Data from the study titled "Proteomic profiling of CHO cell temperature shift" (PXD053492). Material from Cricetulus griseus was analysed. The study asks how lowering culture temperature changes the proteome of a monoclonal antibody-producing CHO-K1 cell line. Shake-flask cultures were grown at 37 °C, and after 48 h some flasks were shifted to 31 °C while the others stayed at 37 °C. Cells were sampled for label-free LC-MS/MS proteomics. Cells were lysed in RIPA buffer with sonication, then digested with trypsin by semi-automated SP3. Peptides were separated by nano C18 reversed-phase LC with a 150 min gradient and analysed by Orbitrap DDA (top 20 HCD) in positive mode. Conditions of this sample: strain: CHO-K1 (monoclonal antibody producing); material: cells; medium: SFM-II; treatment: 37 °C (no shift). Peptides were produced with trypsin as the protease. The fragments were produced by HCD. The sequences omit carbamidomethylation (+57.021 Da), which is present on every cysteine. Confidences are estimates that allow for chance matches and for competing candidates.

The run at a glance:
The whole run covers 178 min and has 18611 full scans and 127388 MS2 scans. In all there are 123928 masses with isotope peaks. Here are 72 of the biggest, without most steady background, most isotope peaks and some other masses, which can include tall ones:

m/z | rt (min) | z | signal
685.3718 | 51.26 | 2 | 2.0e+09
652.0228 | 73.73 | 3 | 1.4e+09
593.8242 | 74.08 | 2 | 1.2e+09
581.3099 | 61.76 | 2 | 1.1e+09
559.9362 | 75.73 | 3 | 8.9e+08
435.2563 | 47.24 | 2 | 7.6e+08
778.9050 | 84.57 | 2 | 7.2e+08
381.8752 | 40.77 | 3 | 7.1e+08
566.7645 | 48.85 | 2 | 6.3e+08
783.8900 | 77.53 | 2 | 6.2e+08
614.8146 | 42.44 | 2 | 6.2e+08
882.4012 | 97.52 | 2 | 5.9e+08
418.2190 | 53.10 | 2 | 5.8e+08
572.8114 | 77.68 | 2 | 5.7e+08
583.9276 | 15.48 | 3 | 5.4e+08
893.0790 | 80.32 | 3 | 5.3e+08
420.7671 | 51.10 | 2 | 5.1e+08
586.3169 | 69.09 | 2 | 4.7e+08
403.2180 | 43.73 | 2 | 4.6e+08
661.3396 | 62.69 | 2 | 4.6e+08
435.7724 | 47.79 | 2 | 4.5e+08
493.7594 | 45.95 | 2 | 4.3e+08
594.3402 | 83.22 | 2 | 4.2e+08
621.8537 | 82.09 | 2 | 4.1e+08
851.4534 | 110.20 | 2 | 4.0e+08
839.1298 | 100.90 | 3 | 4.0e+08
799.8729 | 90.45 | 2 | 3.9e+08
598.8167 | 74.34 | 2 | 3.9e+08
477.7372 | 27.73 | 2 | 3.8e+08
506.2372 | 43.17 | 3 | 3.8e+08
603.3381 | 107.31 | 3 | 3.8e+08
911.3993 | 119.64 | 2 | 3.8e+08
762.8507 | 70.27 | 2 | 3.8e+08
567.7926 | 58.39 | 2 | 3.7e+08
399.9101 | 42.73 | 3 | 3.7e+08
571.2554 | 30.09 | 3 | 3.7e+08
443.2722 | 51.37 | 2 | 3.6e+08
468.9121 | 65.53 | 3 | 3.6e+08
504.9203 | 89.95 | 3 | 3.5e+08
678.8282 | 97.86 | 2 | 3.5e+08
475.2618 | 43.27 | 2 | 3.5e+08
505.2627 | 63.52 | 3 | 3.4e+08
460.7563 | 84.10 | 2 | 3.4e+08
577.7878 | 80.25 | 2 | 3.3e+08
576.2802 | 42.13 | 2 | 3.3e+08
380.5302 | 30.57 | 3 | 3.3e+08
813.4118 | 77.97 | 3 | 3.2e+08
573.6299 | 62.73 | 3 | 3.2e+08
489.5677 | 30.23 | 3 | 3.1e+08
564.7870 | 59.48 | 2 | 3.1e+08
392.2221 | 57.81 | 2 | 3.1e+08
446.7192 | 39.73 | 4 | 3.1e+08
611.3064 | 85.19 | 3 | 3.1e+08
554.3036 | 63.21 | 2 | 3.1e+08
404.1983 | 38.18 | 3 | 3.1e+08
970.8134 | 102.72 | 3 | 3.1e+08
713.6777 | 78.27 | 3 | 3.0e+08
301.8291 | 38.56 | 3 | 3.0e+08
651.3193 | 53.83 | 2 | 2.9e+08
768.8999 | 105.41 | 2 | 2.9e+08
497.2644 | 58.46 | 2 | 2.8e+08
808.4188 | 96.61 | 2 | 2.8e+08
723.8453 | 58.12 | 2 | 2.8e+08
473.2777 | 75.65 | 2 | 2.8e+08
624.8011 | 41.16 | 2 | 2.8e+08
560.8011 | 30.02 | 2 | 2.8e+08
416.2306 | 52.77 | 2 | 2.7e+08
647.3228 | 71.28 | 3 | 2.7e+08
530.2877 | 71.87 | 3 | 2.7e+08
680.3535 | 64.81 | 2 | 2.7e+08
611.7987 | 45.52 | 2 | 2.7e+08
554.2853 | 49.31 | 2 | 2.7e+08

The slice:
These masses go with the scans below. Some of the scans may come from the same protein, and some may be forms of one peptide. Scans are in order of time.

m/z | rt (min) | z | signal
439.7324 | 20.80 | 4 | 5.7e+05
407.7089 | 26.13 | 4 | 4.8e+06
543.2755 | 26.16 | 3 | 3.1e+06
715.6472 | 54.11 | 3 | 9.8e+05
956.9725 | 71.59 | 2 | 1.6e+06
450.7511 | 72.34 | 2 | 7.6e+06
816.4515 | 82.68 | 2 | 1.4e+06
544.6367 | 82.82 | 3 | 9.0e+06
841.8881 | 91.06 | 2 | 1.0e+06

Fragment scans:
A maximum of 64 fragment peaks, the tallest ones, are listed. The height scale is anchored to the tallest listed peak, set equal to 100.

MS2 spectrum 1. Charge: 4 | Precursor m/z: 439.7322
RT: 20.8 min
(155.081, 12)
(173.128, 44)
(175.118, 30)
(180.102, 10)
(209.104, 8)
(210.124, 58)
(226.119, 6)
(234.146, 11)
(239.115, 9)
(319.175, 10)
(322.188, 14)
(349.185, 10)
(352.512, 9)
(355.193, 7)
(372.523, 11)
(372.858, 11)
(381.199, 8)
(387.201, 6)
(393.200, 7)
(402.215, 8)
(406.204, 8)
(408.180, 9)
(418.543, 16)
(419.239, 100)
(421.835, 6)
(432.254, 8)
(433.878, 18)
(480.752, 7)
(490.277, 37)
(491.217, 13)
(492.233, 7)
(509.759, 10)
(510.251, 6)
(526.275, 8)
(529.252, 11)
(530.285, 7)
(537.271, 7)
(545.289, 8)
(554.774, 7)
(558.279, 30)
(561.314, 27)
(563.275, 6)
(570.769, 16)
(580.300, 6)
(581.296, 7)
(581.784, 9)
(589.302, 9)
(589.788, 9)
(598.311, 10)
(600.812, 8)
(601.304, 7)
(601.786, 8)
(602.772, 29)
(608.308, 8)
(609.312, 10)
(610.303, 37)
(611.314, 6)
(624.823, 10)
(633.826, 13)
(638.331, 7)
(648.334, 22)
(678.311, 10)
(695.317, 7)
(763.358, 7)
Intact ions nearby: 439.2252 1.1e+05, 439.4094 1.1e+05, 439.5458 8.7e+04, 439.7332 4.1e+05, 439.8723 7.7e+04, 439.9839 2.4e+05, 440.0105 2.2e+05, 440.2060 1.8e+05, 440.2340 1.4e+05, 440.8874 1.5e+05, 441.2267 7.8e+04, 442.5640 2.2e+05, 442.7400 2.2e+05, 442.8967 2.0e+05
Ranked matches: {"KVAHSDKPGSTSAAPFR": "99%"}
Protein: Vesicle-associated membrane protein-associated protein A (Vapa, A0A9J7FD42)
Peak labels: 155.081 [internal PG], 175.118 [y1], 209.104 [internal AH], 210.124 [y3(2+)], 322.188 [y2], 387.201 [internal AAPF], 402.215 [y3-NH3], 419.239 [y3], 490.277 [y4], 510.251 [y15(3+)], 561.314 [y5], 589.302 [b12-H2O(2+)], 589.788 [b12-NH3(2+)], 598.311 [b12(2+)], 608.308 [y12-H2O(2+)], 624.823 [b13-H2O(2+)], 633.826 [b13(2+)], 638.331 [b6], 648.334 [y6]

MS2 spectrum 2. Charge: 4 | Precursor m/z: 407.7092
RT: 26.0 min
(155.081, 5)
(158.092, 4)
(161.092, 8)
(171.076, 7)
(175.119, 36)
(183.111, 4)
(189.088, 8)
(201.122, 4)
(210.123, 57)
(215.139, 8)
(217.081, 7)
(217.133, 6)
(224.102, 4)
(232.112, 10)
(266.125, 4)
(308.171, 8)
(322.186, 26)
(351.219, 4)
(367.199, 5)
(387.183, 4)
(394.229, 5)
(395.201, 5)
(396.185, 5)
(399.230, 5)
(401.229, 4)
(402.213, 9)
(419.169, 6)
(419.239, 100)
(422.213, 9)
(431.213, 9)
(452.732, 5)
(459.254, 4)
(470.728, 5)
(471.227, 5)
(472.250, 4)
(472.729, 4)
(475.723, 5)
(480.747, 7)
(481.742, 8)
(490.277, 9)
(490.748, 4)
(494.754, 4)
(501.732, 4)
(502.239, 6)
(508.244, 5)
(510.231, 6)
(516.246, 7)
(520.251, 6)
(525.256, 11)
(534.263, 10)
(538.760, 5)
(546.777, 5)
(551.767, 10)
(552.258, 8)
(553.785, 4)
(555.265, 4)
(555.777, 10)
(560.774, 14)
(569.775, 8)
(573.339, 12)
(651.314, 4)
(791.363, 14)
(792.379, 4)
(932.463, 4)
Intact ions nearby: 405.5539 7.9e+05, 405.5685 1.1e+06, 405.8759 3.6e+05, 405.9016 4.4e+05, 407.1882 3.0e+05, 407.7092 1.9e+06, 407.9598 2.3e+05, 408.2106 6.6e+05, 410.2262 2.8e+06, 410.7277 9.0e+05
Relative to scan 1, the neutral mass is about 128.09 Da lighter. Shared peaks include that scan's y1, y2, y3, y3(2+) and y4. Moved by the same mass, divided by the ion's charge: that scan's b6 to 510.231 (b5 here), b12(2+) to 534.263 (b11(2+) here), b13(2+) to 569.775 (b12(2+) here).
Ranked matches: {"VAHSDKPGSTSAAPFR": "99%"}
Protein: Vesicle-associated membrane protein-associated protein A (Vapa, A0A9J7FD42)
Peak labels: 155.081 [internal PG], 158.092 [y1-NH3], 161.092 [internal ST-CO], 171.076 [internal ST-H2O], 175.119 [y1], 189.088 [internal ST], 210.123 [y3(2+)], 308.171 [b3], 322.186 [y2], 395.201 [b4], 401.229 [y3-H2O], 402.213 [y3-NH3], 419.239 [y3], 431.213 [b9-H2O(2+)], 481.742 [b10-H2O(2+)], 490.277 [y4], 490.748 [b10(2+)], 510.231 [b5], 525.256 [b11-H2O(2+)], 534.263 [b11(2+)], 560.774 [b12-H2O(2+)], 569.775 [b12(2+)]

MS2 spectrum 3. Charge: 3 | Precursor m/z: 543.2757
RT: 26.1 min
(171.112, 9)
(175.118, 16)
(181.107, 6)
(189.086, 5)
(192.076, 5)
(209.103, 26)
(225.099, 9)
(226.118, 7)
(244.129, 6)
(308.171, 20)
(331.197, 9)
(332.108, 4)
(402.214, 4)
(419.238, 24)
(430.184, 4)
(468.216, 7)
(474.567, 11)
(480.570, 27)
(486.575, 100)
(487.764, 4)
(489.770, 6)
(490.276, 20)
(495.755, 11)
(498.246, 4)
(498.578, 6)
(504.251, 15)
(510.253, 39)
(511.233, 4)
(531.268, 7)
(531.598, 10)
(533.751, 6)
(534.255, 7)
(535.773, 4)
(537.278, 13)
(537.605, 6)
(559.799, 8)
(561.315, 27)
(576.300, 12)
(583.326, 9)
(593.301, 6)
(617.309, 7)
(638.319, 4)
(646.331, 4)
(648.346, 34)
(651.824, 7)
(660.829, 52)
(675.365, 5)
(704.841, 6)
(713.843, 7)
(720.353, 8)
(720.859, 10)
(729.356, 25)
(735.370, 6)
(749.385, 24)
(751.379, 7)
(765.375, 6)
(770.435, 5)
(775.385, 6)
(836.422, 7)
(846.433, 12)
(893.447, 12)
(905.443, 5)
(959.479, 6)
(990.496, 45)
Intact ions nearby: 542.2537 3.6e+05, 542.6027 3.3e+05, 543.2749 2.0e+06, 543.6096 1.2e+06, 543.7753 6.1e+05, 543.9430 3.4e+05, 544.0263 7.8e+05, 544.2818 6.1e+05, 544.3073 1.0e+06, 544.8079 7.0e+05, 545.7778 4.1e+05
Same neutral mass as scan 2, in a different charge state and at about the same time. Shared peaks include scan 2's b3, b11(2+), y1, y3 and y4.
Ranked matches: {"VAHSDKPGSTSAAPFR": "99%"}
Protein: Vesicle-associated membrane protein-associated protein A (Vapa, A0A9J7FD42)
Peak labels: 171.112 [b2], 175.118 [y1], 181.107 [internal AH-CO], 189.086 [internal ST], 209.103 [internal AH], 225.099 [internal HS], 308.171 [b3], 402.214 [y3-NH3], 419.238 [y3], 468.216 [internal HSDK], 486.575 [y14(3+)], 490.276 [y4], 495.755 [y10(2+)], 510.253 [y15(3+)], 534.255 [b11(2+)], 537.278 [precursor-H2O(3+)], 537.605 [precursor-NH3(3+)], 559.799 [y11(2+)], 561.315 [y5], 617.309 [y12(2+)], 638.319 [b6], 648.346 [y6], 651.824 [y13-H2O(2+)], 660.829 [y13(2+)], 720.353 [y14-H2O(2+)], 720.859 [y14-H2O(2+)+i], 729.356 [y14(2+)], 735.370 [b7], 749.385 [y7], 836.422 [y8], 893.447 [y9], 990.496 [y10]
Likely interfering peptide: TAAKGEAAAERPGESAVASSPSK/4 at m/z 543.78, with 244.129 [b3], 331.197 [y3], 576.300 [y6], 675.365 [y7]

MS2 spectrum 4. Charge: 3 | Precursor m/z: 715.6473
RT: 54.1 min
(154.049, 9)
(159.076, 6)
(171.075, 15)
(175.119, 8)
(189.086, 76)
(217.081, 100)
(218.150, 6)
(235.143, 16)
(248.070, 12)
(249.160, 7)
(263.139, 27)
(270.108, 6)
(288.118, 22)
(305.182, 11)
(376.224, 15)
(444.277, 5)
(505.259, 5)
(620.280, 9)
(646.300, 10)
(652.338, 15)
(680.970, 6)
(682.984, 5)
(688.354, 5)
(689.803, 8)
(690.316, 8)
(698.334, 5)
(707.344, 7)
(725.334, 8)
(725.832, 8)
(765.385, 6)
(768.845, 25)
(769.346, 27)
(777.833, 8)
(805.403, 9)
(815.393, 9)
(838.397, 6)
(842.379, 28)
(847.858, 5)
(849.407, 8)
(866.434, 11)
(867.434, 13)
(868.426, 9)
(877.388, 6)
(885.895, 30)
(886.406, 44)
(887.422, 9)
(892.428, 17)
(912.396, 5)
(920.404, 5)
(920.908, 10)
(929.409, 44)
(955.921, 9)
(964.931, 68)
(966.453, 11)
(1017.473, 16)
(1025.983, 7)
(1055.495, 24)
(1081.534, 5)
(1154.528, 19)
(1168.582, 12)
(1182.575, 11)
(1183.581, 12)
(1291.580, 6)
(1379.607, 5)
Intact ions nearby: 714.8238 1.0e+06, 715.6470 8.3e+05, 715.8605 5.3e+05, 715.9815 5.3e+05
Ranked matches: {"SEASSFSASHHMAYFEASAK": "99%"}
Protein: Ras-related protein R-Ras isoform X1 (Rras, A0A3L7HHL3)
Peak labels: 159.076 [internal AS], 189.086 [a2], 217.081 [b2], 218.150 [y2], 270.108 [b3-H2O], 288.118 [b3], 305.182 [y3], 376.224 [y4], 505.259 [y5], 646.300 [y11(2+)], 652.338 [y6], 689.803 [y12(2+)], 725.334 [y13(2+)], 725.832 [y13(2+)+i], 768.845 [y14(2+)], 769.346 [y14(2+)+i], 815.393 [y7], 842.379 [y15(2+)], 868.426 [y8-H2O], 877.388 [y16-NH3(2+)], 885.895 [y16(2+)], 920.404 [y17-H2O(2+)], 920.908 [y17-NH3(2+)], 929.409 [y17(2+)], 955.921 [y18-H2O(2+)], 964.931 [y18(2+)], 1017.473 [y9], 1154.528 [y10], 1291.580 [y11]

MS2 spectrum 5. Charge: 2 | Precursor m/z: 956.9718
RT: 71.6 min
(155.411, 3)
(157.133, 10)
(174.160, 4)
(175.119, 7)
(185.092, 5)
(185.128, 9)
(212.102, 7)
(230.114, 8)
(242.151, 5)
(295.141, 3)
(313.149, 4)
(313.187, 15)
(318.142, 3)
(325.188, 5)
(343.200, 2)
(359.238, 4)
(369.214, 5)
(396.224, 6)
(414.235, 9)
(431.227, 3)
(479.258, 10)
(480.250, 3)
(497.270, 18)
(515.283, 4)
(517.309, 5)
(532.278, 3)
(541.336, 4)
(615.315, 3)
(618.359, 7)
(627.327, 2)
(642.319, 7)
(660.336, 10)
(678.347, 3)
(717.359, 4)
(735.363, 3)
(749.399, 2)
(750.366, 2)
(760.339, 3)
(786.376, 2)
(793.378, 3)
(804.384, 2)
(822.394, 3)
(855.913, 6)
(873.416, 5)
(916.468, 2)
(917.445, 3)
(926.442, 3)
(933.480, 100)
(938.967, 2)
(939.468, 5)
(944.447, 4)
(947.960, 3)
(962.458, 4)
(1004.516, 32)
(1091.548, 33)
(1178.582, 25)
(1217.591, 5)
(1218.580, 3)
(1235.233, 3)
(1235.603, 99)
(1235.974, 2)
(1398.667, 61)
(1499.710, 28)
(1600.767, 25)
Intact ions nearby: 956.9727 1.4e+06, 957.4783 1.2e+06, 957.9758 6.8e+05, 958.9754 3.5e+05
Ranked matches: {"ALQTTYGSSAPSMTSAALR": "99%"}
Protein: Aflatoxin B1 aldehyde reductase member 2 isoform X2 (LOC100751755, A0A8C2M8R7)
Peak labels: 157.133 [a2], 175.119 [y1], 185.092 [internal PS], 185.128 [b2], 212.102 [internal QT-H2O], 230.114 [internal QT], 242.151 [internal LQ], 313.187 [b3], 325.188 [internal LQT-H2O], 343.200 [internal LQT], 359.238 [y3], 396.224 [b4-H2O], 414.235 [b4], 497.270 [b5-H2O], 515.283 [b5], 517.309 [y5], 618.359 [y6], 660.336 [b6-H2O], 678.347 [b6], 717.359 [b7-H2O], 735.363 [b7], 749.399 [y7], 750.366 [y15(2+)], 804.384 [b8-H2O], 822.394 [b8], 855.913 [y17-H2O(2+)], 916.468 [y9-NH3], 933.480 [y9], 947.960 [precursor-H2O(2+)], 962.458 [b10-H2O], 1004.516 [y10], 1091.548 [y11], 1178.582 [y12], 1217.591 [y13-H2O], 1218.580 [y13-NH3], 1235.603 [y13], 1398.667 [y14], 1499.710 [y15], 1600.767 [y16]

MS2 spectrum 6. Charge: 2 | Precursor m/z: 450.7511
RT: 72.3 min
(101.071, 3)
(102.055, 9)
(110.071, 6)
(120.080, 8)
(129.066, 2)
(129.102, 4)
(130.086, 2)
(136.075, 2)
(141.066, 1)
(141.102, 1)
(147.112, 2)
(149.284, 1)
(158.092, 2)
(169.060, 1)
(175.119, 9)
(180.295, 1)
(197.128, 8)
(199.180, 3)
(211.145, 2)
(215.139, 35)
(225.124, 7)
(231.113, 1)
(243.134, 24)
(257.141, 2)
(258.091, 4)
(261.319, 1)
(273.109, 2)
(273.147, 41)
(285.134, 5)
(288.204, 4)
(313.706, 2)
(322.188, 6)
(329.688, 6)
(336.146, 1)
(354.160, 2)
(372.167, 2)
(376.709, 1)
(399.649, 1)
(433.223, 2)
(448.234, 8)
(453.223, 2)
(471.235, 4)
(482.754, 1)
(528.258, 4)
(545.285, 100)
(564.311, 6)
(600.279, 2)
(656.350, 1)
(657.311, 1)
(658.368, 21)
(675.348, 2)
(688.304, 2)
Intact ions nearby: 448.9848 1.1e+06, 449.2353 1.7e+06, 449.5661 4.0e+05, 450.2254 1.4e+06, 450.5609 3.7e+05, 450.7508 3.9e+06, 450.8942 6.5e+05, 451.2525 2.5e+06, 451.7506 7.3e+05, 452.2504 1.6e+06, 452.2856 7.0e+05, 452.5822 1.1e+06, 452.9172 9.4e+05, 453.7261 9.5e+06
Ranked matches: {"ELLPCLR": "99%"}
Protein: Aflatoxin B1 aldehyde reductase member 2 isoform X2 (LOC100751755, A0A8C2M8R7)
Peak labels: 102.055 [a1], 158.092 [y1-NH3], 175.119 [y1], 211.145 [internal LP], 215.139 [a2], 225.124 [b2-H2O], 243.134 [b2], 258.091 [internal PC], 273.147 [y4(2+)], 288.204 [y2], 329.688 [y5(2+)], 448.234 [y3], 528.258 [y4-NH3], 545.285 [y4], 658.368 [y5]
Likely interfering peptide: HFSVEGQLEFR/3 at m/z 450.23, with 285.134 [b2], 322.188 [y2], 372.167 [b3], 471.235 [b4], 564.311 [y4], 600.279 [b5]

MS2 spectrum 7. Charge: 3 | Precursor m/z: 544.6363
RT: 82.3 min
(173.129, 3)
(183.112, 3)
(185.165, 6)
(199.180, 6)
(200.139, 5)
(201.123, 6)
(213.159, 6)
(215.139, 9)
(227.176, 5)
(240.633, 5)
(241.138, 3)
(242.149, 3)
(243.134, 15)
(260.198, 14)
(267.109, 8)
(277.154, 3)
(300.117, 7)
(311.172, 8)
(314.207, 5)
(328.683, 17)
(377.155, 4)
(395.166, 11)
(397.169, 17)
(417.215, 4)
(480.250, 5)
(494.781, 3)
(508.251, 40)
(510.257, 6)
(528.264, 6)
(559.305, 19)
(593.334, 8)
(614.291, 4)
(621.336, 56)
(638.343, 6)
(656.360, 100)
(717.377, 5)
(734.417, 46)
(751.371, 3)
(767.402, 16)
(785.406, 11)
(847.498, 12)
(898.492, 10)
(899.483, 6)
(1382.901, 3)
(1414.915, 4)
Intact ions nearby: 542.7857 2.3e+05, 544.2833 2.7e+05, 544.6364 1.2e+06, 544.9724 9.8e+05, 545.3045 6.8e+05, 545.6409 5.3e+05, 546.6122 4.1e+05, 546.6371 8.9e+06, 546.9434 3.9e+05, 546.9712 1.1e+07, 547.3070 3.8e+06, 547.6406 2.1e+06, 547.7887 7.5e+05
Ranked matches: {"HEQILILEPPSDLK": "99%"}
Protein: Vesicle-associated membrane protein-associated protein A (Vapa, A0A9J7FD42)
Peak labels: 199.180 [internal IL-CO], 215.139 [internal LE-CO], 227.176 [internal IL], 242.149 [internal QI], 243.134 [internal LE], 260.198 [y2], 267.109 [b2], 300.117 [internal PSD], 311.172 [b5(2+)], 328.683 [y6(2+)], 377.155 [b3-H2O], 395.166 [b3], 397.169 [internal PPSD], 508.251 [b4], 510.257 [internal PPSDL], 559.305 [y5], 621.336 [b5], 638.343 [y6-H2O], 656.360 [y6], 734.417 [b6], 767.402 [y7-H2O], 785.406 [y7], 847.498 [b7], 898.492 [y8]

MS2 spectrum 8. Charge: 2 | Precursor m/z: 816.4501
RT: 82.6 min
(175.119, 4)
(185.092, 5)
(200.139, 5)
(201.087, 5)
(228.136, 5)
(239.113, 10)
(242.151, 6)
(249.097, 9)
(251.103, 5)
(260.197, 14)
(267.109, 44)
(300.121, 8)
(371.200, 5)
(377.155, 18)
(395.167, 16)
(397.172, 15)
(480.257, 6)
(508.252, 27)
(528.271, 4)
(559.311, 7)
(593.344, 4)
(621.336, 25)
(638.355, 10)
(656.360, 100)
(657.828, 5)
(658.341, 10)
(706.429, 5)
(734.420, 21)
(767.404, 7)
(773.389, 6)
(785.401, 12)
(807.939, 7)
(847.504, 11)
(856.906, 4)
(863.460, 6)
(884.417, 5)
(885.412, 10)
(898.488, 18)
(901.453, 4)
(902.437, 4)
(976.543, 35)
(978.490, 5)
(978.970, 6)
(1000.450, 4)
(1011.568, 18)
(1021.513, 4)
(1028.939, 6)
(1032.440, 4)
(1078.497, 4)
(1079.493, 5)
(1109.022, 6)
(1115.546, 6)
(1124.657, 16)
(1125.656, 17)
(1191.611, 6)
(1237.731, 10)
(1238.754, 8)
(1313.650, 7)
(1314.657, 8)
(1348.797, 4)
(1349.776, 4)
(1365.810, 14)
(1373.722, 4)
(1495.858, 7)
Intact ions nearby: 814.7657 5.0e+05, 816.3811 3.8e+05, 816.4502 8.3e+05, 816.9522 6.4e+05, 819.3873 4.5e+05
Same neutral mass as scan 7, at another charge and at about the same time. Recurring here: that scan's b5, b6, b7, y2, y5, y6, y7 and y8.
Ranked matches: {"HEQILILEPPSDLK": "99%"}
Protein: Vesicle-associated membrane protein-associated protein A (Vapa, A0A9J7FD42)
Peak labels: 185.092 [internal PS], 239.113 [a2], 242.151 [internal QI], 249.097 [b2-H2O], 260.197 [y2], 267.109 [b2], 300.121 [internal PSD], 377.155 [b3-H2O], 395.167 [b3], 397.172 [internal PPSD], 480.257 [a4], 508.252 [b4], 559.311 [y5], 593.344 [a5], 621.336 [b5], 638.355 [y6-H2O], 656.360 [y6], 706.429 [a6], 734.420 [b6], 785.401 [y7], 807.939 [precursor-NH3(2+)], 847.504 [b7], 898.488 [y8], 976.543 [b8], 1011.568 [y9], 1124.657 [y10], 1125.656 [y10+i], 1237.731 [y11], 1365.810 [y12]

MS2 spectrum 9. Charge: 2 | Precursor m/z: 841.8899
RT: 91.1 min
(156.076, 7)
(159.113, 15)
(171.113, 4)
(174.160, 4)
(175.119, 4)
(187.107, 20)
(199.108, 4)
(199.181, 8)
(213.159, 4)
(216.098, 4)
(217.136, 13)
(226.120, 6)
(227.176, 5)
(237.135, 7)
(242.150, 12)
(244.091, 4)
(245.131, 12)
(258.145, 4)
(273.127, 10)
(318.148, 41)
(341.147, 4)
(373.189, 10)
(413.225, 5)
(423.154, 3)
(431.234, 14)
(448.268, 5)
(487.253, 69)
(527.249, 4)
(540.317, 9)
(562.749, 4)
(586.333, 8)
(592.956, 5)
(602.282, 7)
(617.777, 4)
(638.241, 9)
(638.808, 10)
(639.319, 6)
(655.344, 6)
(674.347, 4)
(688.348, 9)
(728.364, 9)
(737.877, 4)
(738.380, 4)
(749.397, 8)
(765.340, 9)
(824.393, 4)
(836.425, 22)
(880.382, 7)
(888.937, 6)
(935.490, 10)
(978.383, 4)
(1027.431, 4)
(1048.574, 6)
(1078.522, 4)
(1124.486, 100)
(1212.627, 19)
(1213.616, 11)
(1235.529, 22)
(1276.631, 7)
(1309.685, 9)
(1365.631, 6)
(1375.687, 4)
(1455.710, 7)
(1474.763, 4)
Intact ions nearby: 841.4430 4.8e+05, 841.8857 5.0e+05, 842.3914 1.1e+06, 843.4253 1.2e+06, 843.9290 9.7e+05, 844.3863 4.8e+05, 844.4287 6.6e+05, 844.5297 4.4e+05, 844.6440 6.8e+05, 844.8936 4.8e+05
Ranked matches: {"SVMLQPFDYDPNEK": "99%"}
Protein: Vesicle-associated membrane protein-associated protein A (Vapa, A0A9J7FD42)
Peak labels: 159.113 [a2], 187.107 [b2], 216.098 [internal NE-CO], 217.136 [internal ML-CO], 226.120 [internal QP], 242.150 [internal LQ], 244.091 [internal NE], 245.131 [internal ML], 258.145 [y2-H2O], 318.148 [b3], 341.147 [internal PNE], 373.189 [internal MLQ], 413.225 [b4-H2O], 431.234 [b4], 487.253 [y4], 562.749 [y9(2+)], 602.282 [y5], 617.777 [y10-H2O(2+)], 638.241 [internal PFDYD], 639.319 [b6-NH3], 765.340 [y6], 880.382 [y7], 1027.431 [y8], 1124.486 [y9], 1235.529 [y10-NH3], 1365.631 [y11]

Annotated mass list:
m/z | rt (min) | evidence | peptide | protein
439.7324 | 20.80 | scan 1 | KVAHSDKPGSTSAAPFR | Vapa
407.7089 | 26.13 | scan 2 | VAHSDKPGSTSAAPFR | Vapa
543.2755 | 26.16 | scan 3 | VAHSDKPGSTSAAPFR | Vapa
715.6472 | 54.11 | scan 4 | SEASSFSASHHMAYFEASAK | Rras
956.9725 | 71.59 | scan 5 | ALQTTYGSSAPSMTSAALR | Aflatoxin B1 aldehyde reductase member 2 isoform X2 (A0A8C2M8R7)
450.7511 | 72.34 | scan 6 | ELLPCLR | Aflatoxin B1 aldehyde reductase member 2 isoform X2 (A0A8C2M8R7)
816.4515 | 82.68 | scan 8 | HEQILILEPPSDLK | Vapa
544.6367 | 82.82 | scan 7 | HEQILILEPPSDLK | Vapa
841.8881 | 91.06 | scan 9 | SVMLQPFDYDPNEK | Vapa

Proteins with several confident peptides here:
- Scans 1, 2, 3, 7, 8 and 9: 4 peptides of Vesicle-associated membrane protein-associated protein A (Vapa, A0A9J7FD42). These scans cover residues 11-24, 77-90 and 246-262 of its 290 residues.
- Scans 5 and 6: 2 peptides of Aflatoxin B1 aldehyde reductase member 2 isoform X2 (LOC100751755, A0A8C2M8R7). These scans cover residues 218-224 and 287-305 of its 367 residues.